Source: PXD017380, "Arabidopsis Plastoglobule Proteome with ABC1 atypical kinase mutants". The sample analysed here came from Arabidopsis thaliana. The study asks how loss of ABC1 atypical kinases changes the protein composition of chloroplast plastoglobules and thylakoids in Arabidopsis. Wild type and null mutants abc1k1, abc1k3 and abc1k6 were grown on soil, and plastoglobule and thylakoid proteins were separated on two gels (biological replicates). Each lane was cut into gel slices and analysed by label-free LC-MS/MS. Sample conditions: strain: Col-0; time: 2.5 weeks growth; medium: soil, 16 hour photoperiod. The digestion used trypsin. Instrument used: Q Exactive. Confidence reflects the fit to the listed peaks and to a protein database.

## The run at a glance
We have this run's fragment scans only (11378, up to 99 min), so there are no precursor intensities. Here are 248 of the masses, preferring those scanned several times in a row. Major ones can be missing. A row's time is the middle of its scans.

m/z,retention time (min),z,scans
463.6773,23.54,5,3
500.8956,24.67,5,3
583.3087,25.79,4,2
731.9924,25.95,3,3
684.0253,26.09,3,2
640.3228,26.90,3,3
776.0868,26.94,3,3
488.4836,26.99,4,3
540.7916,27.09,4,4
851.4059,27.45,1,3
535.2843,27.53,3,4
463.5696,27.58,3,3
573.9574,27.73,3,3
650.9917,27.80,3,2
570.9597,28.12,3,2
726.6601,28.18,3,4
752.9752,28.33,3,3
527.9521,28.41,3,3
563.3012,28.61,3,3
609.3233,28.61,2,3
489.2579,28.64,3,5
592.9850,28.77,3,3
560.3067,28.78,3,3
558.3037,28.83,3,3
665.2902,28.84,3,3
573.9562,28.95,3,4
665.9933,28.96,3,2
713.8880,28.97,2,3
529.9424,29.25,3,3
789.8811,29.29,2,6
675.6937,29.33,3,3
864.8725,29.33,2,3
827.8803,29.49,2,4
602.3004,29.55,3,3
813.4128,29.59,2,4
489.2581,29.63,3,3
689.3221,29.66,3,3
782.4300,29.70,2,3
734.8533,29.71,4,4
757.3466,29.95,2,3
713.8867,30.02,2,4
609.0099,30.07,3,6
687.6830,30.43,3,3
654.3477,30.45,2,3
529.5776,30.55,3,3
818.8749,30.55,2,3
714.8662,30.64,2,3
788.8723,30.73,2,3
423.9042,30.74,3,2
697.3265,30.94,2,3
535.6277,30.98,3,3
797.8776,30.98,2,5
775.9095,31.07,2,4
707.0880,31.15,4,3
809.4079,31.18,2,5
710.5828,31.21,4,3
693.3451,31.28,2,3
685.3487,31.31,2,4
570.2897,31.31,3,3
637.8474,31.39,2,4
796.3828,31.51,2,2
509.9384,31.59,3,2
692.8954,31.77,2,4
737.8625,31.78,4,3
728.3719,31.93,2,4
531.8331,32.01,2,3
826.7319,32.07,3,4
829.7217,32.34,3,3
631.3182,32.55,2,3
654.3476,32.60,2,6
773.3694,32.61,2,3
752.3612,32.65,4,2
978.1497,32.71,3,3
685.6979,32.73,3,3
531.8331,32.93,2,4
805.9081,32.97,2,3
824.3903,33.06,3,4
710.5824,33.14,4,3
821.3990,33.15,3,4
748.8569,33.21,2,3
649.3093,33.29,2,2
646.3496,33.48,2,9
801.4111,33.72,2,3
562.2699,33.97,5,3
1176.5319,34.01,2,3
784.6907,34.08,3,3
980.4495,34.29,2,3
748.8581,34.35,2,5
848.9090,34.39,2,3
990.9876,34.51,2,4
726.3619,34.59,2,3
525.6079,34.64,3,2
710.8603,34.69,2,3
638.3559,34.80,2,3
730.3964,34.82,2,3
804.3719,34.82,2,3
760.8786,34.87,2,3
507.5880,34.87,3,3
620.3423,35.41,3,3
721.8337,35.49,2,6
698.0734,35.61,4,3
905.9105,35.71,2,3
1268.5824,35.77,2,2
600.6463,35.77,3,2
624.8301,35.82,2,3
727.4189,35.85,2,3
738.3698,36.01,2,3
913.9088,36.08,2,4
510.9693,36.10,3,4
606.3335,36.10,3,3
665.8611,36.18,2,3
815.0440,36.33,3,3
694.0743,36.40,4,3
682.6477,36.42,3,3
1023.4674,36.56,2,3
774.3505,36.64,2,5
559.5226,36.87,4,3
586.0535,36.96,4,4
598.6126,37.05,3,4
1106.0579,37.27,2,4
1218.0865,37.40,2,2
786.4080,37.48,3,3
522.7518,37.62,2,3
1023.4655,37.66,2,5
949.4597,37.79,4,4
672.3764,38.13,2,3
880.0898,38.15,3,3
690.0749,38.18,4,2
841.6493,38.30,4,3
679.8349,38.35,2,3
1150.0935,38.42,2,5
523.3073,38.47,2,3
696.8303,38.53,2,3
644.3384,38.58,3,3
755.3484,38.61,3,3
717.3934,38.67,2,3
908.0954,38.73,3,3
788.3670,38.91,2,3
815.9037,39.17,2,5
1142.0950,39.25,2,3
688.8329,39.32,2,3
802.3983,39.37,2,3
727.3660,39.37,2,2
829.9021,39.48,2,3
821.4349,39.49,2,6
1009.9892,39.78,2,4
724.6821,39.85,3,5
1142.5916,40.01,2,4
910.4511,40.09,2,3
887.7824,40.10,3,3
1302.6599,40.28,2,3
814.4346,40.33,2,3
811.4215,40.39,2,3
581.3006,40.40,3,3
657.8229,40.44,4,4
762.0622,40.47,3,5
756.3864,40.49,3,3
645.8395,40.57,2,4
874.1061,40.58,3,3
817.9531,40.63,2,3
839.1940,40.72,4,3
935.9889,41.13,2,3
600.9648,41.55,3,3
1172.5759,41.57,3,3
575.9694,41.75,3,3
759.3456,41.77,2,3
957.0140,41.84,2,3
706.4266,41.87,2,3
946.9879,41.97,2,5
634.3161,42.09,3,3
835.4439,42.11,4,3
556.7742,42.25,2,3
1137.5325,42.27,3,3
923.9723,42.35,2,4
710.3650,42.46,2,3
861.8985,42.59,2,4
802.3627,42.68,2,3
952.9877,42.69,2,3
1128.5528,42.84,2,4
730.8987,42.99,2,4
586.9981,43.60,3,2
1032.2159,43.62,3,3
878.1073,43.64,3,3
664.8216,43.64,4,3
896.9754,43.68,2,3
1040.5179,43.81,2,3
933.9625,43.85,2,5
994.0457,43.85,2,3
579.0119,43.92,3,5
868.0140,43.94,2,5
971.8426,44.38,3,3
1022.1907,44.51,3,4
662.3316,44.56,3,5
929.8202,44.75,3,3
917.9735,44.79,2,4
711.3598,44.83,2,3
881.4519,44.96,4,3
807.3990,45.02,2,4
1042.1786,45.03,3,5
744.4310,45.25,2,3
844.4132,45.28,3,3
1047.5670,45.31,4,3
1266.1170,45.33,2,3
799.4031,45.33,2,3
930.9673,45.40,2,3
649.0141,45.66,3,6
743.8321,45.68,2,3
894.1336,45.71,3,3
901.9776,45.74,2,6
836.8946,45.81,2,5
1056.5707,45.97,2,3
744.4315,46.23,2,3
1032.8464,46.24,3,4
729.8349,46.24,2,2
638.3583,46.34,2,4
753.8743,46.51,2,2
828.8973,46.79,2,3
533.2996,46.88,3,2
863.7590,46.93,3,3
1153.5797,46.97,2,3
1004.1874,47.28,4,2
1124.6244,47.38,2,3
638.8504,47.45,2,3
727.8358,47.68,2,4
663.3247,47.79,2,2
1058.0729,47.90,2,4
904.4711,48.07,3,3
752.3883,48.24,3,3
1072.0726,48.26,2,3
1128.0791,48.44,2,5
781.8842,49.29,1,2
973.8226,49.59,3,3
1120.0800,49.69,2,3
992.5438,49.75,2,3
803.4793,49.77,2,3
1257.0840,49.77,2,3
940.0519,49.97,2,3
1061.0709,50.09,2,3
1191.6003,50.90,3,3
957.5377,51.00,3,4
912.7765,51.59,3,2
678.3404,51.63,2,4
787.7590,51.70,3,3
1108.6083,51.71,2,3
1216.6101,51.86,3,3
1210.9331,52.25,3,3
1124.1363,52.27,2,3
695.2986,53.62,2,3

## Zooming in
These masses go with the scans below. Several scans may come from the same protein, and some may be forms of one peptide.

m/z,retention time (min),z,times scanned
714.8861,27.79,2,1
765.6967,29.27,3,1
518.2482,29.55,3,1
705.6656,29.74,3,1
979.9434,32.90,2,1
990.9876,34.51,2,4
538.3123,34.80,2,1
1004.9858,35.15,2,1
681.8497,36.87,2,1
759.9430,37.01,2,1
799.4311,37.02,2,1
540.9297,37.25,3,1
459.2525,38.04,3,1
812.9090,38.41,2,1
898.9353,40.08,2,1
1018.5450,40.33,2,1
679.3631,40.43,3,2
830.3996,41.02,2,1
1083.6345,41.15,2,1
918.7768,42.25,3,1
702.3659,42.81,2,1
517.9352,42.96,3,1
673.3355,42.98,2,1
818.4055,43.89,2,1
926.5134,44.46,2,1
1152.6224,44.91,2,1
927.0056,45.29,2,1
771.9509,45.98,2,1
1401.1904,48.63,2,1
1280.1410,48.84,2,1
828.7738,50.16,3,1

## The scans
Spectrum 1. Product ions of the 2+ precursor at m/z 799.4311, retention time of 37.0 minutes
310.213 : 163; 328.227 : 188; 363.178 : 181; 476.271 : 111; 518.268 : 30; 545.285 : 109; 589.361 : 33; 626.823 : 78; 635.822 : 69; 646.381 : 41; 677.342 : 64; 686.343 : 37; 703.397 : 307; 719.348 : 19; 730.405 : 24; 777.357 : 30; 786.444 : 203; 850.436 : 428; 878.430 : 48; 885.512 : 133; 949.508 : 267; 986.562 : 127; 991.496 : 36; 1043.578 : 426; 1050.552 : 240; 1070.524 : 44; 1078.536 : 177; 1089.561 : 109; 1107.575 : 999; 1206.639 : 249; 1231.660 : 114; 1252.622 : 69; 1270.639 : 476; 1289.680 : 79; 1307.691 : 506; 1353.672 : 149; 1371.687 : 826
Labelled peaks: 476.271 y4, 589.361 y5 +L, 646.381 y6 +G, 703.397 y7 +G, 850.436 y8 +M(+15.99), 949.508 y9 +V, 1050.552 y10 +T, 1107.575 y11 +G, 1270.639 y12 +Y, 635.822 y12^2, 1371.687 y13 +T, 686.343 y13^2, 328.227 b3 +LIT, 885.512 y9-64, 1043.578 y11-64, 1089.561 y11-18, 545.285 y11-18^2, 1206.639 y12-64, 1252.622 y12-18, 626.823 y12-18^2, 1307.691 y13-64, 1353.672 y13-18, 677.342 y13-18^2, 310.213 b3-18, 730.405 b7-18, 991.496 b10-18
Proposed peptides: {"LITYGTVM(+15.99)GGLLSEK": 0.99}
Source protein: hypothetical protein (AT9943_LOCUS7852, A0A7G2EEC1)

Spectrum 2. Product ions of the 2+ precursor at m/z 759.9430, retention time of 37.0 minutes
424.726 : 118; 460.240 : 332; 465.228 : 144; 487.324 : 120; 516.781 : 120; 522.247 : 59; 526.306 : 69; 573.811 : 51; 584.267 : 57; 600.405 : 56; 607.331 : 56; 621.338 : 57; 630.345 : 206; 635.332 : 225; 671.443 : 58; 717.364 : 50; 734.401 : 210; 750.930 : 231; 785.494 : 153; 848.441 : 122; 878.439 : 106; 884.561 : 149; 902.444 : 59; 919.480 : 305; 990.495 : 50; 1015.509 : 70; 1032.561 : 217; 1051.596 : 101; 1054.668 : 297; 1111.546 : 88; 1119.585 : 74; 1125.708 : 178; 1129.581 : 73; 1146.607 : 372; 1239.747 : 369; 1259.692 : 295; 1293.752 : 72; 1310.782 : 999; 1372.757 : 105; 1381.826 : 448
Labelled peaks: 487.324 y4, 600.405 y5 +L, 671.443 y6 +A, 785.494 y7 +N, 884.561 y8 +V, 1054.668 y10 +GL, 1125.708 y11 +A, 1239.747 y12 +N, 1310.782 y13 +A, 1381.826 y14 +A, 465.228 b5, 522.247 b6 +G, 635.332 b7 +L, 734.401 b8 +V, 848.441 b9 +N, 424.726 b9^2, 919.480 b10 +A, 460.240 b10^2, 1032.561 b11 +L, 516.781 b11^2, 1146.607 b12 +N, 573.811 b12^2, 1259.692 b13 +L, 630.345 b13^2, 1372.757 b14 +I, 1293.752 y13-17, 717.364 b8-17, 902.444 b10-17, 1129.581 b12-17, 621.338 b13-18^2, 607.331 a7, 750.930 p-18^2
Proposed peptides: {"HAANAGLVNALNLIK": 0.99}
Source protein: L-ascorbate peroxidase S, chloroplastic/mitochondrial (APXS, Q42592)

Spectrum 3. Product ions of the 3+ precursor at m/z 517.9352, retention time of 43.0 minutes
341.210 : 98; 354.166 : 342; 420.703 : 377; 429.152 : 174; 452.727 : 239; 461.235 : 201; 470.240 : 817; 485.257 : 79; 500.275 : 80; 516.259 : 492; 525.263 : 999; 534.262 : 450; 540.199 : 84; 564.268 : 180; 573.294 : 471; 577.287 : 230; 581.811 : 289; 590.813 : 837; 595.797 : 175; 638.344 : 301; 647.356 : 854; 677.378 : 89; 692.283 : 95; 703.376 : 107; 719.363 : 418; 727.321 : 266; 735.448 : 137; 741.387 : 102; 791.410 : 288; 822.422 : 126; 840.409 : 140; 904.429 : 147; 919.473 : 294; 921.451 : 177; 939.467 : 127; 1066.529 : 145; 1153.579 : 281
Labelled peaks: 429.152 y3 +E(+23.96)EK, 727.321 y6 +GLQ, 840.409 y7 +L, 420.703 y7^2, 939.467 y8 +V, 470.240 y8^2, 534.262 y9^2 +Q, 590.813 y10^2 +L, 647.356 y11^2 +L, 485.257 b4, 540.199 y4-17, 921.451 y8-18, 461.235 y8-18^2, 525.263 y9-18^2, 581.811 y10-18^2, 638.344 y11-18^2, 354.166 b3-18
Proposed peptides: {"EELLQVLGLQEEK with an aluminium ion in place of three protons (+23.958 Da); the site is not settled": 0.90}
Source protein: Protein LPA3 (LPA3, Q8H0W0)

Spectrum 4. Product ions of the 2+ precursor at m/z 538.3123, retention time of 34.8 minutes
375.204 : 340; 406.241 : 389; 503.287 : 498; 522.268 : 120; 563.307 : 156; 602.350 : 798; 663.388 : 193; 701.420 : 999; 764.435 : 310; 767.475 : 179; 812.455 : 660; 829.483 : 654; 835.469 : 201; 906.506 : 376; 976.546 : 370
Labelled peaks: 503.287 y5, 602.350 y6 +V, 701.420 y7 +V, 829.483 y8 +Q, 976.546 y9 +F, 375.204 b3 +VFQ, 812.455 y8-17, 406.241 y8-18^2
Proposed peptides: {"VFQVVGDALK": 0.99}
Source protein: Calcium sensing receptor, chloroplastic (CAS, Q9FN48)

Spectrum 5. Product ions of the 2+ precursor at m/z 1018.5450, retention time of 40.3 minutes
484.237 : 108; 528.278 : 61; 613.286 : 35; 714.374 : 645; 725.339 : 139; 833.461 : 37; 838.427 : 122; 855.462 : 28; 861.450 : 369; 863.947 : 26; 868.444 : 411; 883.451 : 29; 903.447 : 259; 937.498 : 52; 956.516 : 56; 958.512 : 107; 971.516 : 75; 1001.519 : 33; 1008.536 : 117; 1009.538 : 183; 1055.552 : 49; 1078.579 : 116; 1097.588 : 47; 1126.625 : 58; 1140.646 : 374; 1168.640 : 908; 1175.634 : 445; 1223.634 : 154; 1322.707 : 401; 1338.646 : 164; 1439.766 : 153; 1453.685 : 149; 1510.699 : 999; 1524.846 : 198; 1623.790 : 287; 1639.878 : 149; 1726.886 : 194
Labelled peaks: 484.237 y4, 868.444 y8, 1078.579 y10 +PL, 1175.634 y11 +P, 1322.707 y12 +F, 714.374 b6, 861.450 b7 +F, 958.512 b8 +P, 1055.552 b9 +P, 528.278 b9^2, 1168.640 b10 +L, 1439.766 b13 +PSS, 1639.878 b15 +IS, 1726.886 b16 +S, 863.947 b16^2, 1140.646 a10, 1009.538 p-18^2
Proposed peptides: {"SRLEIDFPPLPSSISSYK": 0.99}
Source protein: Protein LPA3 (LPA3, Q8H0W0)

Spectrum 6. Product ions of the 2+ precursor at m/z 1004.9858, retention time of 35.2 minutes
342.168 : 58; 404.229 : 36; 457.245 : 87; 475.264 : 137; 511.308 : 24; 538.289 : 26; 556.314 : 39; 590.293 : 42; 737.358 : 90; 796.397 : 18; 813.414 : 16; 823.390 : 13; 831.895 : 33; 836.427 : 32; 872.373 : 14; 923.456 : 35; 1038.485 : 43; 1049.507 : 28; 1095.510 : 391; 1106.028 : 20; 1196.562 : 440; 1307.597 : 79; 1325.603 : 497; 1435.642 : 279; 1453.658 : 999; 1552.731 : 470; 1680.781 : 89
Labelled peaks: 404.229 y3 +TQR, 475.264 y4 +A, 590.293 y5 +D, 737.358 y6 +F, 836.427 y7 +V, 923.456 y8 +S, 1038.485 y9 +S(+27.99), 1095.510 y10 +G, 1196.562 y11 +T, 1325.603 y12 +E, 1453.658 y13 +Q, 1552.731 y14 +V, 1680.781 y15 +Q, 457.245 b4, 556.314 b5 +V, 813.414 b7 +QE, 1307.597 y12-18, 1435.642 y13-18, 831.895 y15-18^2, 796.397 b7-17
Proposed peptides: {"TINQVQETGS(+27.99)SVFDATQR": 0.80, "TINQVQETGSS(+27.99)VFDATQR": 0.05}
Source protein: Calcium sensing receptor, chloroplastic (CAS, Q9FN48)

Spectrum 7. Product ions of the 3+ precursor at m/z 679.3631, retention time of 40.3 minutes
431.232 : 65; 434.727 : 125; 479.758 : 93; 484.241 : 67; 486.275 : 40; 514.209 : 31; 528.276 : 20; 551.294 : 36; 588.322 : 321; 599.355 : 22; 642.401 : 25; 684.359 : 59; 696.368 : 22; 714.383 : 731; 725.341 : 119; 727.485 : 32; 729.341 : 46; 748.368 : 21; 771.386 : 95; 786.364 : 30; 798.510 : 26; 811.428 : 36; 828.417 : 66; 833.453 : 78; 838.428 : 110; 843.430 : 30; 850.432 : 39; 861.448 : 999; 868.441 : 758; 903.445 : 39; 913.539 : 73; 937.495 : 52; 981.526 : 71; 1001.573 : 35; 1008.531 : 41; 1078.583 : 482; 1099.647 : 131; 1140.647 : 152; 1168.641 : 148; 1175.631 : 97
The same neutral mass as scan 5, at another charge and at about the same time. Recurring here: scan 5's b6, b7, b9^2, b10, y4, y8, y10 and y11.
Labelled peaks: 484.241 y4, 684.359 y6 +SI, 771.386 y7 +S, 868.441 y8 +P, 434.727 y8^2, 981.526 y9 +L, 1078.583 y10 +P, 1175.631 y11 +P, 588.322 y11^2, 486.275 b4, 599.355 b5 +I, 714.383 b6 +D, 861.448 b7 +F, 431.232 b7^2, 479.758 b8^2 +P, 528.276 b9^2 +P, 1168.641 b10 +L, 850.432 y8-18, 696.368 b6-18, 843.430 b7-18, 811.428 b15-18^2, 833.453 a7, 1140.647 a10
Proposed peptides: {"SRLEIDFPPLPSSISSYK": 0.99}
Source protein: Protein LPA3 (LPA3, Q8H0W0)

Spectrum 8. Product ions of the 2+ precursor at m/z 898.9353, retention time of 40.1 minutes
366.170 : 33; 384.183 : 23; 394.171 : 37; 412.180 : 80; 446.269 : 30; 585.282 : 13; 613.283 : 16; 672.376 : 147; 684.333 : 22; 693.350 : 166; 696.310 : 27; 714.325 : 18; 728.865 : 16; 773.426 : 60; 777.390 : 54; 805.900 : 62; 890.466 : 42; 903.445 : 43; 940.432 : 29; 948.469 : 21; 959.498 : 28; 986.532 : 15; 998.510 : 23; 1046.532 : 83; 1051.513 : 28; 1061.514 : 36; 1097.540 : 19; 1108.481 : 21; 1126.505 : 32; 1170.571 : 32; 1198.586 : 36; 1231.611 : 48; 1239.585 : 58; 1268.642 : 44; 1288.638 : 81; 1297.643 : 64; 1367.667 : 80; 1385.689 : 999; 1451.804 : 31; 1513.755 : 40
Labelled peaks: 446.269 y3 +WLK, 672.376 y5 +PE, 773.426 y6 +T, 959.498 y7 +W, 1046.532 y8 +S, 1231.611 y10 +GQ, 1288.638 y11 +G, 1385.689 y12 +P, 693.350 y12^2, 728.865 y13^2 +A, 1513.755 y14 +G, 805.900 y15^2 +P, 412.180 b5, 1367.667 y12-18, 684.333 y12-18^2, 394.171 b5-18, 1108.481 b12-17
Proposed peptides: {"EGPGAPGGQSWTPEWLK": 0.99}
Source protein: L-ascorbate peroxidase S, chloroplastic/mitochondrial (APXS, Q42592)

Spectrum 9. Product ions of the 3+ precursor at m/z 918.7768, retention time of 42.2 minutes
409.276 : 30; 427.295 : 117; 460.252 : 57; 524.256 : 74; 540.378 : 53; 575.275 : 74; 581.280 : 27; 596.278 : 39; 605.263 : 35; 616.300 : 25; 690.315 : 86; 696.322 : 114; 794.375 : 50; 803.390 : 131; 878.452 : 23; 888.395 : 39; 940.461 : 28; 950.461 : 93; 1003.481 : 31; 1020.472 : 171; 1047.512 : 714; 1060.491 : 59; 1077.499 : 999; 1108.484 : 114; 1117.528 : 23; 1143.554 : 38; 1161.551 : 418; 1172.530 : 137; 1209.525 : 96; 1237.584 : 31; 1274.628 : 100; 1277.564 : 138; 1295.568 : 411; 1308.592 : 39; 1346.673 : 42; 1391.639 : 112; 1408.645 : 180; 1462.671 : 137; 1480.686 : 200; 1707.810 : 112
Labelled peaks: 460.252 y4, 575.275 y5 +D, 690.315 y6 +D, 803.390 y7 +L, 950.461 y8 +F, 1047.512 y9 +P, 524.256 y9^2, 1161.551 y10 +N, 581.280 y10^2, 1274.628 y11 +I, 888.395 b7, 1108.484 b9 +GY, 1209.525 b10 +T, 605.263 b10^2, 1308.592 b11 +V, 1480.686 b13 +TA, 1707.810 b15 +IN, 1143.554 y10-18, 1391.639 b12-18, 696.322 b12-18^2, 1462.671 b13-18
Proposed peptides: {"MVYDEIHGYTVTAINPFLDDSTPR": 0.99}
Source protein: hypothetical protein (AXX17_At2g40150, A0A178VN99)

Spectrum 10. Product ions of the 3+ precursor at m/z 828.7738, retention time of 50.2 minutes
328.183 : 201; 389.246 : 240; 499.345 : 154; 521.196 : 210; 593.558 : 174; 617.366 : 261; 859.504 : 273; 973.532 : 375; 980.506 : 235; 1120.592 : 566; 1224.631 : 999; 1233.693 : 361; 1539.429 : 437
Labelled peaks: 389.246 y3 +TLR, 617.366 y5 +LD, 859.504 y7 +LE, 973.532 y8 +N, 1120.592 y9 +F, 1233.693 y10 +L
Proposed peptides: {"FVETFASSTPALLFNLELDTLR": 0.90}
Source protein: Protein LPA3 (LPA3, Q8H0W0)

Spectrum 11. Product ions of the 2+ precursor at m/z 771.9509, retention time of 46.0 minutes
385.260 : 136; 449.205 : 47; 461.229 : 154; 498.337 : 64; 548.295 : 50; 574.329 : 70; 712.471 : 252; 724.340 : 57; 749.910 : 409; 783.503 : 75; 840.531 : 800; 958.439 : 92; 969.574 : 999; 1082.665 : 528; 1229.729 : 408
Labelled peaks: 385.260 y3 +IPR, 498.337 y4 +I, 712.471 y6 +LT, 783.503 y7 +A, 840.531 y8 +G, 969.574 y9 +E, 1082.665 y10 +L, 1229.729 y11 +F, 574.329 b5
Proposed peptides: {"AIEFLEGALTIIPR": 0.99}
Source protein: Orf03 protein (orf03, Q38955)

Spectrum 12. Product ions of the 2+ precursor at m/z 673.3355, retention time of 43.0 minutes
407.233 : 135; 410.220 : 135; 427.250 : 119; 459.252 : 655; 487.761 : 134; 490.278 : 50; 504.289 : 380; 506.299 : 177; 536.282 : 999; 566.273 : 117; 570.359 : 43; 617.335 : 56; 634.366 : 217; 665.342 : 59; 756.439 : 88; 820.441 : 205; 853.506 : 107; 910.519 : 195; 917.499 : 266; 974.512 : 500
Labelled peaks: 407.233 y3 +M(+15.99)LK, 506.299 y4 +V, 634.366 y5 +Q, 820.441 y6 +W, 917.499 y7 +P, 459.252 y7^2, 974.512 y8 +G, 487.761 y8^2, 536.282 y9^2 +P, 570.359 y5-64, 617.335 y5-17, 756.439 y6-64, 427.250 y7-64^2, 910.519 y8-64, 504.289 y9-64^2, 566.273 internal PGPWQ, 665.342 internal PGPWQV
Proposed peptides: {"(-17.03)-QYPGPWQVM(+15.99)LK": 0.99}
Source protein: Protein LPA3 (LPA3, Q8H0W0)

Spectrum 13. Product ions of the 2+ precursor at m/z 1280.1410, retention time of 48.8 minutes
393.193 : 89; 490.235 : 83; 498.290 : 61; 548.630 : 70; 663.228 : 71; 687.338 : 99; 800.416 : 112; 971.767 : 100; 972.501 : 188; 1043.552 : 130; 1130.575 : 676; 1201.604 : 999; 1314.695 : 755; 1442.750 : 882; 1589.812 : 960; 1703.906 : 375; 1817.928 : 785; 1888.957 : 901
Labelled peaks: 687.338 y7, 800.416 y8 +I, 972.501 y10 +TA, 1043.552 y11 +A, 1130.575 y12 +S, 1201.604 y13 +A, 1314.695 y14 +L, 1442.750 y15 +Q, 1589.812 y16 +F, 1817.928 y18 +DL, 1888.957 y19 +A, 490.235 b5-18
Proposed peptides: {"YSGISYADLFQLASATAIEEAGGPK": 0.90}
Source protein: L-ascorbate peroxidase S, chloroplastic/mitochondrial (APXS, Q42592)

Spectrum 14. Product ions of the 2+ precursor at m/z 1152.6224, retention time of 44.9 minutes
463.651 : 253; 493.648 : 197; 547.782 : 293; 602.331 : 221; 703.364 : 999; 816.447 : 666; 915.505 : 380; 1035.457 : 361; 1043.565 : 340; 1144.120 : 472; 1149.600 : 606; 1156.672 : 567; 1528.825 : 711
Labelled peaks: 703.364 y6, 816.447 y7 +L, 915.505 y8 +V, 1043.565 y9 +Q, 1156.672 y10 +L, 1144.120 p-17^2
Proposed peptides: {"FTLGETKEELLQVLGLQEEK": 0.90}
Source protein: Protein LPA3 (LPA3, Q8H0W0)

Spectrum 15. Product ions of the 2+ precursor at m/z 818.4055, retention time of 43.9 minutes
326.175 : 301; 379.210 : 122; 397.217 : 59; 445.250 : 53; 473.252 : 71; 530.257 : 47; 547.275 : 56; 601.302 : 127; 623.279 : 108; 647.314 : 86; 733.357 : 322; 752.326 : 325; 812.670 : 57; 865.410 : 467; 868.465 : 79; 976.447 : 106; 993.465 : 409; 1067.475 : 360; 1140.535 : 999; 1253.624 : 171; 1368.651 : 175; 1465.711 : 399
Labelled peaks: 379.210 y3 +FGR, 623.279 y5 +ED, 752.326 y6 +E, 865.410 y7 +I, 993.465 y8 +Q, 1140.535 y9 +F, 1253.624 y10 +I, 1368.651 y11 +D, 1465.711 y12 +P, 733.357 y12^2, 976.447 y8-17, 326.175 internal PDI, 601.302 internal PDIFQ
Proposed peptides: {"VAPDIFQIEEDFGR": 0.99}
Source protein: hypothetical protein (AXX17_At2g40150, A0A178VN99)

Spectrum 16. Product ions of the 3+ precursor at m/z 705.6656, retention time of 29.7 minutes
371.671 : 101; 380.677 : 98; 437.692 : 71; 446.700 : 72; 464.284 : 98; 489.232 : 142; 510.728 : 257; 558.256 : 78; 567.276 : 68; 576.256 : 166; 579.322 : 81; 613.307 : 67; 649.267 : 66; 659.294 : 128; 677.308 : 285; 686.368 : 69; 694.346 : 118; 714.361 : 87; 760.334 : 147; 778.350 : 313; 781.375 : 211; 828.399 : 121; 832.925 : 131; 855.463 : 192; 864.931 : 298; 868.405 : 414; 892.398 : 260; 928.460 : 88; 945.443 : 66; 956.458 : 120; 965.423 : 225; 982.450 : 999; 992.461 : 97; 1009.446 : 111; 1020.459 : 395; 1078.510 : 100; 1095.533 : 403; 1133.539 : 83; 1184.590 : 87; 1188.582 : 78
Labelled peaks: 464.284 y4, 579.322 y5 +D, 694.346 y6 +D, 781.375 y7 +S, 868.405 y8 +S, 982.450 y9 +N, 1095.533 y10 +L, 489.232 b4, 576.256 b5 +S, 677.308 b6 +T, 778.350 b7 +T, 892.398 b8 +N, 446.700 b8^2, 1020.459 b9 +Q, 510.728 b9^2, 1133.539 b10 +L, 567.276 b10^2, 965.423 y9-17, 1078.510 y10-17, 558.256 b5-18, 613.307 b6-64, 659.294 b6-18, 760.334 b7-18, 380.677 b7-18^2, 828.399 b8-64, 437.692 b8-18^2, 956.458 b9-64, 992.461 a9
Proposed peptides: {"RM(+15.99)NASTTNQLNSSDDFLGK": 0.99}
Source protein: Orf03 protein (orf03, Q38955)

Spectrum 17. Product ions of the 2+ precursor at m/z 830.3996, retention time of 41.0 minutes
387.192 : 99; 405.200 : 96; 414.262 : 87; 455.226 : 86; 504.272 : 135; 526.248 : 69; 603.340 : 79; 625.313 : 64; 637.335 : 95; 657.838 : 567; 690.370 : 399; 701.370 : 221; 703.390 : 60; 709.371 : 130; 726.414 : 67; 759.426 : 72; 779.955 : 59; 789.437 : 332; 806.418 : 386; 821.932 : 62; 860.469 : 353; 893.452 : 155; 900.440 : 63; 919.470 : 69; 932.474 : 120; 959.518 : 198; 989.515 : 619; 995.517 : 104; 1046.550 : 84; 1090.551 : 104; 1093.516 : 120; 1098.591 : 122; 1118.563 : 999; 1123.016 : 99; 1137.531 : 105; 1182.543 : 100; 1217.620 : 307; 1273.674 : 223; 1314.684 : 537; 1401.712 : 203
Labelled peaks: 405.200 y3 +EEK, 504.272 y4 +V, 603.340 y5 +V, 690.370 y6 +S, 789.437 y7 +V, 860.469 y8 +A, 989.515 y9 +E, 1118.563 y10 +E, 1217.620 y11 +V, 1314.684 y12 +P, 657.838 y12^2, 1401.712 y13 +S, 701.370 y13^2, 387.192 y3-18
Proposed peptides: {"EESPVEEAVSVVEEK": 0.90}
Source protein: Cytochrome c oxidase subunit 6b-1 (COX6B-1, Q9S7L9)

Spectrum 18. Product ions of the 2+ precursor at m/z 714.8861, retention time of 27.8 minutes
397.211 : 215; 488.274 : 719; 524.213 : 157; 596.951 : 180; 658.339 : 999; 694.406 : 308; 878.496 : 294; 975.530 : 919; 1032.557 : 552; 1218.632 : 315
Labelled peaks: 694.406 y6, 878.496 y8 +PS, 975.530 y9 +P, 488.274 y9^2, 1032.557 y10 +G, 1218.632 y12 +DA, 658.339 y13^2 +P, 397.211 b4
Proposed peptides: {"LPDAGPPSPATHLR": 0.90}
Source protein: L-ascorbate peroxidase S, chloroplastic/mitochondrial (APXS, Q42592)

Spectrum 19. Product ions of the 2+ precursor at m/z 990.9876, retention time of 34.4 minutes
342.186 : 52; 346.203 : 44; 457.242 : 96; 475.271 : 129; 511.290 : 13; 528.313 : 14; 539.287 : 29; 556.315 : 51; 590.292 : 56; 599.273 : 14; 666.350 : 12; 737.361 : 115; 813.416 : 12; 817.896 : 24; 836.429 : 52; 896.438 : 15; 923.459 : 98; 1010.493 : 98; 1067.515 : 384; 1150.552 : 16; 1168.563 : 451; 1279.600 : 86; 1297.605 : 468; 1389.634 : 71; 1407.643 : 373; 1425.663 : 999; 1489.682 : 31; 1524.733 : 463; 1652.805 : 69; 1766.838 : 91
Labelled peaks: 590.292 y5, 737.361 y6 +F, 836.429 y7 +V, 923.459 y8 +S, 1010.493 y9 +S, 1067.515 y10 +G, 1168.563 y11 +T, 1297.605 y12 +E, 1425.663 y13 +Q, 1524.733 y14 +V, 1652.805 y15 +Q, 1766.838 y16 +N, 457.242 b4, 556.315 b5 +V, 813.416 b7 +QE, 1150.552 y11-18, 1279.600 y12-18, 1407.643 y13-18, 817.896 y15-18^2, 539.287 b5-17, 1489.682 b14-17, 528.313 a5
Proposed peptides: {"TINQVQETGSSVFDATQR": 0.99}
Source protein: Calcium sensing receptor, chloroplastic (CAS, Q9FN48)

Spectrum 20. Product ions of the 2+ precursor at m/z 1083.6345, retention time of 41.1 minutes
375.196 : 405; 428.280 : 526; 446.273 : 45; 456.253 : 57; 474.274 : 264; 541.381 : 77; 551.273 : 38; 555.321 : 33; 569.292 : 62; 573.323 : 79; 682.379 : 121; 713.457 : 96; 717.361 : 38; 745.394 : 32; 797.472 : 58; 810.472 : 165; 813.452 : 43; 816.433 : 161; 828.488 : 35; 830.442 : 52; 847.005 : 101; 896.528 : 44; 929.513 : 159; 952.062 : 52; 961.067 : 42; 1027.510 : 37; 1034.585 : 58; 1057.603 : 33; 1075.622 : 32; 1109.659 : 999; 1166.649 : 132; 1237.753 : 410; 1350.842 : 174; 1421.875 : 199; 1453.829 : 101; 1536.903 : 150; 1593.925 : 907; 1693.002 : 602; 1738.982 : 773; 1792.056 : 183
Compared with scan 4, the neutral mass is about 1090.64 Da heavier. The peaks in common include scan 4's b3. Shifted by that mass: scan 4's y5 to 1593.925 (y16 here), y6 to 1693.002 (y17 here), y7 to 1792.056 (y18 here).
Labelled peaks: 428.280 y4, 541.381 y5 +L, 713.457 y7 +TA, 828.488 y8 +D, 1109.659 y11 +PAL, 555.321 y11^2, 1237.753 y12 +K, 1350.842 y13 +L, 1421.875 y14 +A, 1536.903 y15 +D, 1593.925 y16 +G, 797.472 y16^2, 1693.002 y17 +V, 847.005 y17^2, 1792.056 y18 +V, 896.528 y18^2, 375.196 b3 +VFQ, 474.274 b4 +V, 745.394 b7 +VGD, 816.433 b8 +A, 929.513 b9 +L, 1057.603 b10 +K, 1453.829 b14, 813.452 b16^2 +TA, 1738.982 b17 +L, 810.472 y8-18, 952.062 y19-17^2, 456.253 b4-18, 569.292 internal PALDTA
Proposed peptides: {"VFQVVGDALKPALDTALPIAK": 0.99}
Source protein: Calcium sensing receptor, chloroplastic (CAS, Q9FN48)

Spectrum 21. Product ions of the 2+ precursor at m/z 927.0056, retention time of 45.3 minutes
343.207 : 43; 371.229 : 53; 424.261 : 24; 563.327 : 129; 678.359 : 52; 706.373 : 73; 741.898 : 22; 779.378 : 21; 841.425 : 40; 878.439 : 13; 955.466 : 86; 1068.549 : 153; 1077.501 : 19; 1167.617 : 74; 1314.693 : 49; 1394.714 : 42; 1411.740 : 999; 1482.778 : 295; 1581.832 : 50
Labelled peaks: 563.327 y5, 678.359 y6 +N(+0.98), 841.425 y7 +Y, 955.466 y8 +N, 1068.549 y9 +L, 1167.617 y10 +V, 1314.693 y11 +F, 1411.740 y12 +P, 706.373 y12^2, 1482.778 y13 +A, 741.898 y13^2, 371.229 b4, 1394.714 y12-17, 424.261 b5-18
Proposed peptides: {"TVAVAPFVLNYN(+0.98)GALFR": 0.99}
Source protein: Protein LPA3 (LPA3, Q8H0W0)

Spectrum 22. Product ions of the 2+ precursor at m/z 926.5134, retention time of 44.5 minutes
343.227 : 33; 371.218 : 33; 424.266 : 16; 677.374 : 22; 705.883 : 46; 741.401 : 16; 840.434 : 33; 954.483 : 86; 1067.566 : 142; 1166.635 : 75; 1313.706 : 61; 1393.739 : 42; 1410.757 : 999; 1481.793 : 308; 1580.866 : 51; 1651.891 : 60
Compared with scan 21, this peptide measures about 0.98 Da lighter. Moved by the same mass: that scan's y6 to 677.374, y7 to 840.434, y8 to 954.483, y9 to 1067.566, y10 to 1166.635.
Labelled peaks: 677.374 y6, 840.434 y7 +Y, 954.483 y8 +N, 1067.566 y9 +L, 1166.635 y10 +V, 1313.706 y11 +F, 1410.757 y12 +P, 705.883 y12^2, 1481.793 y13 +A, 741.401 y13^2, 1580.866 y14 +V, 1651.891 y15 +A, 1393.739 y12-17
Proposed peptides: {"TVAVAPFVLNYNGALFR": 0.99}
Source protein: Protein LPA3 (LPA3, Q8H0W0)

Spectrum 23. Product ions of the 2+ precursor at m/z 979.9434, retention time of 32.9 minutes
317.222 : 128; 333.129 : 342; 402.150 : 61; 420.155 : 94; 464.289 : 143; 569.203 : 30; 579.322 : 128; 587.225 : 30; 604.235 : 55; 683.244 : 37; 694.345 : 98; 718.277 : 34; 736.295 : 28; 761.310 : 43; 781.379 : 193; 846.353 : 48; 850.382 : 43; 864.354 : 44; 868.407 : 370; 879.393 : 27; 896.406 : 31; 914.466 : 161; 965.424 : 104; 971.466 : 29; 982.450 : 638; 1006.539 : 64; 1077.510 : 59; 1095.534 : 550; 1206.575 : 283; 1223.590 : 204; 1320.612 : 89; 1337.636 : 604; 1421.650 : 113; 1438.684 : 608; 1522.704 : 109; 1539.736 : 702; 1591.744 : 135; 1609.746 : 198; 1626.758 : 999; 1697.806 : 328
Relative to scan 16, this peptide measures about 156.10 Da lighter. Recurring here: that scan's y4, y5, y6, y7, y8, y9 and y10. Moved by the same mass: scan 16's b5 to 420.155 (b4 here), b8 to 736.295 (b7 here), b9 to 864.354 (b8 here).
Labelled peaks: 317.222 y3 +LGK, 464.289 y4 +F, 579.322 y5 +D, 694.345 y6 +D, 781.379 y7 +S, 868.407 y8 +S, 982.450 y9 +N, 1095.534 y10 +L, 1223.590 y11 +Q, 1337.636 y12 +N, 1438.684 y13 +T, 1539.736 y14 +T, 1626.758 y15 +S, 1697.806 y16 +A, 420.155 b4, 736.295 b7 +TTN, 864.354 b8 +Q, 965.424 y9-17, 1206.575 y11-17, 1320.612 y12-17, 1421.650 y13-17, 1522.704 y14-17, 1609.746 y15-17, 402.150 b4-18, 604.235 b6-18, 718.277 b7-18, 846.353 b8-18
Proposed peptides: {"M(+15.99)NASTTNQLNSSDDFLGK": 0.99}
Source protein: Orf03 protein (orf03, Q38955)

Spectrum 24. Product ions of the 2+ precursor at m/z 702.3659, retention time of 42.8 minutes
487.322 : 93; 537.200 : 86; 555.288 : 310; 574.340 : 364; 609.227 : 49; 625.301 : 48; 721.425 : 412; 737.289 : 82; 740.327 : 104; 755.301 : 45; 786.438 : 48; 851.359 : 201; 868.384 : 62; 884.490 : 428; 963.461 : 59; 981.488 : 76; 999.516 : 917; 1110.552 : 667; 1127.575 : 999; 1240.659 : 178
Labelled peaks: 487.322 y4, 721.425 y6 +FS, 884.490 y7 +Y, 999.516 y8 +D, 1127.575 y9 +Q, 1240.659 y10 +L, 1110.552 y9-17, 555.288 y9-18^2
Proposed peptides: {"YLQDYFSNILK": 0.99}
Source protein: hypothetical protein (AT9943_LOCUS17567, A0A7G2F3G0)

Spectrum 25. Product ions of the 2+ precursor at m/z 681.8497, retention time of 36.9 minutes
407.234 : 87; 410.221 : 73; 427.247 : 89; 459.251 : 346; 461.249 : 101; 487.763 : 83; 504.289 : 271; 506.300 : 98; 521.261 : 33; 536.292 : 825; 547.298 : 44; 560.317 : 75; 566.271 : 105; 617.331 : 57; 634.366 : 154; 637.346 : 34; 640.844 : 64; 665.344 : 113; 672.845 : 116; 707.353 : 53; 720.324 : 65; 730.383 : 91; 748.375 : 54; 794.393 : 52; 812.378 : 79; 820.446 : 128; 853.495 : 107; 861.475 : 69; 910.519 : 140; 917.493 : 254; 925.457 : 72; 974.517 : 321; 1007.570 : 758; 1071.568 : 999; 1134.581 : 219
Relative to scan 12, this peptide measures about 17.03 Da heavier. Recurring here: scan 12's y4, y5, y6, y7, y7^2, y8, y8^2 and y9^2.
Labelled peaks: 407.234 y3 +M(+15.99)LK, 506.300 y4 +V, 634.366 y5 +Q, 820.446 y6 +W, 917.493 y7 +P, 459.251 y7^2, 974.517 y8 +G, 487.763 y8^2, 1071.568 y9 +P, 536.292 y9^2, 617.331 y5-17, 853.495 y7-64, 910.519 y8-64, 1007.570 y9-64, 504.289 y9-64^2, 672.845 p-18^2, 566.271 internal PGPWQ, 665.344 internal PGPWQV
Proposed peptides: {"QYPGPWQVM(+15.99)LK": 0.99}
Source protein: Protein LPA3 (LPA3, Q8H0W0)

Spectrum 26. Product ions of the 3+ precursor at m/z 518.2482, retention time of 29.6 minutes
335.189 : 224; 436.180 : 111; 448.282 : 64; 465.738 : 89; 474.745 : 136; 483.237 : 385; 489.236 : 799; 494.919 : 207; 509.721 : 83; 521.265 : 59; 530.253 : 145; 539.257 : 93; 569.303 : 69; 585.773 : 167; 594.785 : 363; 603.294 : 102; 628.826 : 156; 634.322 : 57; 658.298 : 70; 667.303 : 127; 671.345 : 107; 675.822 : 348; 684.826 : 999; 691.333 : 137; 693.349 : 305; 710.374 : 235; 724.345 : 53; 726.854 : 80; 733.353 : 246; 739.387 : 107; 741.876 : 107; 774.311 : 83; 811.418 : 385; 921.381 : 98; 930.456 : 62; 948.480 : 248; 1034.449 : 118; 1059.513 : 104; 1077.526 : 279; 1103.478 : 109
Labelled peaks: 335.189 y3 +STK, 448.282 y4 +L, 710.374 y6 +DF, 811.418 y7 +T, 948.480 y8 +H, 474.745 y8^2, 1077.526 y9 +E, 539.257 y9^2, 603.294 y10^2 +Q, 684.826 y11^2 +Y, 733.353 y12^2 +P, 489.236 y12^3, 693.349 y6-17, 930.456 y8-18, 465.738 y8-18^2, 1059.513 y9-18, 530.253 y9-18^2, 594.785 y10-17^2, 675.822 y11-18^2, 724.345 y12-18^2
Proposed peptides: {"SPYQEHTDFLSTK": 0.99}
Source protein: Small ribosomal subunit protein uS5y/uS5u/uS5v (RPS2B, Q93VB8) (or a close relative)

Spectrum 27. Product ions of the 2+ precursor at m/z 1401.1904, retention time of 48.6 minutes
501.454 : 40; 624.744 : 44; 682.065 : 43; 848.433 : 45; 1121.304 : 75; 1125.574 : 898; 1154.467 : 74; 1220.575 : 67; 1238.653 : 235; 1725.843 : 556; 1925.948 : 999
Labelled peaks: 1125.574 y10, 1238.653 y11 +I, 1725.843 y16, 1925.948 y18 +SI, 1220.575 b13
Proposed peptides: {"AAFDSVDGISIGSLDDIPGTSVTNFFR": 0.60, "another sequence or form": 0.40}
Source protein: Protein LPA3 (LPA3, Q8H0W0), if the peptide is right

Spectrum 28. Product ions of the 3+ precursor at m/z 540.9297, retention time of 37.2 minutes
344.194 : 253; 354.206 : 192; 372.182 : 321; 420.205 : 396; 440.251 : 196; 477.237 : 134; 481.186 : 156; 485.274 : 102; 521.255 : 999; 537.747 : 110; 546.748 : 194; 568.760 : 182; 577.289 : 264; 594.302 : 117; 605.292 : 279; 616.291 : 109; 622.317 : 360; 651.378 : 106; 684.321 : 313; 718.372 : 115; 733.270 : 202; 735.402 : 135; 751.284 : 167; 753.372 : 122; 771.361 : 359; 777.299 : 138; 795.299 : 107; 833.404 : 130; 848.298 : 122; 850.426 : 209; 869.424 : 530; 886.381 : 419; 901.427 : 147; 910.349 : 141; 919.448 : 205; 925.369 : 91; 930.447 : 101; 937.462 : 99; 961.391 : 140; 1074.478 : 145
Labelled peaks: -
Proposed peptides: no peptide assigned

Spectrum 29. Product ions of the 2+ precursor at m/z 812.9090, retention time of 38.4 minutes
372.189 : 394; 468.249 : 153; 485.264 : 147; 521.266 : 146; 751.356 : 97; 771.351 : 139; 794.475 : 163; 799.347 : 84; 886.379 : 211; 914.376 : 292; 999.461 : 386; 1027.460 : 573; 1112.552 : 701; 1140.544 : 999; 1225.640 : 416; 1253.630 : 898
Labelled peaks: 799.347 y7, 914.376 y8 +D, 1027.460 y9 +L, 1140.544 y10 +I, 1253.630 y11 +I, 372.189 b4, 468.249 b5-17
Proposed peptides: {"GSNIIILDS(+27.99)YTDSAK": 0.25, "GSNIIILDSYTDS(+27.99)AK": 0.05, "another sequence or form": 0.70}
Source protein: Calcium sensing receptor, chloroplastic (CAS, Q9FN48), if the peptide is right

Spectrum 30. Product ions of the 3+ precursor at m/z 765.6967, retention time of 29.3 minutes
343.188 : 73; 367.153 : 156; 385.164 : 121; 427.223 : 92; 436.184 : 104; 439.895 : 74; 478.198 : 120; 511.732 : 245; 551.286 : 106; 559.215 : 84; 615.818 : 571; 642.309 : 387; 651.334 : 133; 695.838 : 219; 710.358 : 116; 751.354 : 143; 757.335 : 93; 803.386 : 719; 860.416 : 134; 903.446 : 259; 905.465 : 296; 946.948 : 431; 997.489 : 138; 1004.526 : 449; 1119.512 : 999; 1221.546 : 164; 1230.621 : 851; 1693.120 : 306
Labelled peaks: 642.309 y6, 757.335 y7 +D, 511.732 y9^2 +HQ, 1119.512 y10 +P, 695.838 y13^2 +GLT, 803.386 y15^2 +SQ, 903.446 y17^2 +SL, 946.948 y18^2 +S, 997.489 y19^2 +T, 751.354 y14-17^2, 385.164 b4-18
Proposed peptides: {"EATTSSLSQGLTPHQDPDDAPK": 0.90}
Source protein: Protein LIKE COV 2 (LCV2, Q9C8C1)

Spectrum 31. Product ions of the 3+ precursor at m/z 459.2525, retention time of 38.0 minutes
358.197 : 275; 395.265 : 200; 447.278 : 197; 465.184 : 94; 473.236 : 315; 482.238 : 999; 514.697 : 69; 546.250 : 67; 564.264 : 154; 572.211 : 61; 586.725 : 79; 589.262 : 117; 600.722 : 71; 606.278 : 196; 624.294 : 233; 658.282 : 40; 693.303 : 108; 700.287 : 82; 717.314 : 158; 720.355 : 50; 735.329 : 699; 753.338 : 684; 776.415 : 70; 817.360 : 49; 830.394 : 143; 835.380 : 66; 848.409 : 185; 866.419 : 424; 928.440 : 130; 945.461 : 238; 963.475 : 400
Labelled peaks: 753.338 y6, 866.419 y7 +L, 963.475 y8 +P, 482.238 y8^2, 776.415 b7, 735.329 y6-18, 848.409 y7-18, 945.461 y8-18, 473.236 y8-18^2, 395.265 b4-18
Proposed peptides: {"VISIPLEELPNK plus an aluminium ion in place of three protons (+23.958 Da), site not determined": 0.40, "another sequence or form": 0.60}
Source protein: Calcium sensing receptor, chloroplastic (CAS, Q9FN48), if the peptide is right

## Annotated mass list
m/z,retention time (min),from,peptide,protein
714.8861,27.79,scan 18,LPDAGPPSPATHLR,APXS
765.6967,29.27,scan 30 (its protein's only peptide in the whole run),EATTSSLSQGLTPHQDPDDAPK,LCV2 (rests on one peptide)
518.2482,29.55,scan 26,SPYQEHTDFLSTK,RPS2B (or a close relative)
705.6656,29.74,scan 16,RM(+15.99)NASTTNQLNSSDDFLGK,orf03
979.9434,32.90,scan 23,M(+15.99)NASTTNQLNSSDDFLGK,orf03
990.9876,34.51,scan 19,TINQVQETGSSVFDATQR,CAS
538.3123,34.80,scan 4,VFQVVGDALK,CAS
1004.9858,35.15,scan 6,TINQVQETGS(+27.99)SVFDATQR (site uncertain),CAS
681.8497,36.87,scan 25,QYPGPWQVM(+15.99)LK,LPA3
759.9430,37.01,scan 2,HAANAGLVNALNLIK,APXS
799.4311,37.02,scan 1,LITYGTVM(+15.99)GGLLSEK,hypothetical protein (A0A7G2EEC1)
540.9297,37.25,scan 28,unknown,-
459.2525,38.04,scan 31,VISIPLEELPNK + an aluminium ion in place of three protons (+23.958 Da) (site open) (only a guess),"CAS, if the peptide is right"
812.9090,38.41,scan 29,GSNIIILDS(+27.99)YTDSAK (only a guess),"CAS, if the peptide is right"
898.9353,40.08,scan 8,EGPGAPGGQSWTPEWLK,APXS
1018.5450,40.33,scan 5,SRLEIDFPPLPSSISSYK,LPA3
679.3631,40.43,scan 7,SRLEIDFPPLPSSISSYK,LPA3
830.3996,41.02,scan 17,EESPVEEAVSVVEEK,COX6B-1
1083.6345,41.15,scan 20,VFQVVGDALKPALDTALPIAK,CAS
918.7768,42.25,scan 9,MVYDEIHGYTVTAINPFLDDSTPR,hypothetical protein (A0A178VN99)
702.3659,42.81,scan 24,YLQDYFSNILK,hypothetical protein (A0A7G2F3G0)
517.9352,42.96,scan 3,EELLQVLGLQEEK + an aluminium ion in place of three protons (+23.958 Da) (site open),LPA3
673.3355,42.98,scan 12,(-17.03)-QYPGPWQVM(+15.99)LK,LPA3
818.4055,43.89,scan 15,VAPDIFQIEEDFGR,hypothetical protein (A0A178VN99)
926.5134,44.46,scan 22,TVAVAPFVLNYNGALFR,LPA3
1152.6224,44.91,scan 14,FTLGETKEELLQVLGLQEEK,LPA3
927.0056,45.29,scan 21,TVAVAPFVLNYN(+0.98)GALFR,LPA3
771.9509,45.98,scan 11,AIEFLEGALTIIPR,orf03
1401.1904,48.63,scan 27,AAFDSVDGISIGSLDDIPGTSVTNFFR (uncertain),"LPA3, if the peptide is right"
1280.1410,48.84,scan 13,YSGISYADLFQLASATAIEEAGGPK,APXS
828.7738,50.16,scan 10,FVETFASSTPALLFNLELDTLR,LPA3

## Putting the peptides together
- Scans 2, 8, 13 and 18: 4 peptides of L-ascorbate peroxidase S, chloroplastic/mitochondrial (APXS, Q42592). These scans cover residues 163-177, 183-207, 229-242 and 284-300 of its 372 residues.
- Scans 3, 5, 7, 10, 12, 14, 21, 22 and 25: 6 peptides of Protein LPA3 (LPA3, Q8H0W0). These scans cover residues 75-92, 209-230, 265-292 and 308-327 of its 358 residues. Scan 27 may belong here too.
- Scans 4, 6, 19 and 20: 3 peptides of Calcium sensing receptor, chloroplastic (CAS, Q9FN48). These scans cover residues 76-114 of its 387 residues. Scans 29 and 31 may belong here too.
- Scans 9 and 15: 2 peptides of hypothetical protein (AXX17_At2g40150, A0A178VN99). These scans cover residues 135-158 and 177-190 of its 344 residues.
- Scans 11, 16 and 23: 3 peptides of Orf03 protein (orf03, Q38955). These scans cover residues 193-206 and 297-315 of its 350 residues.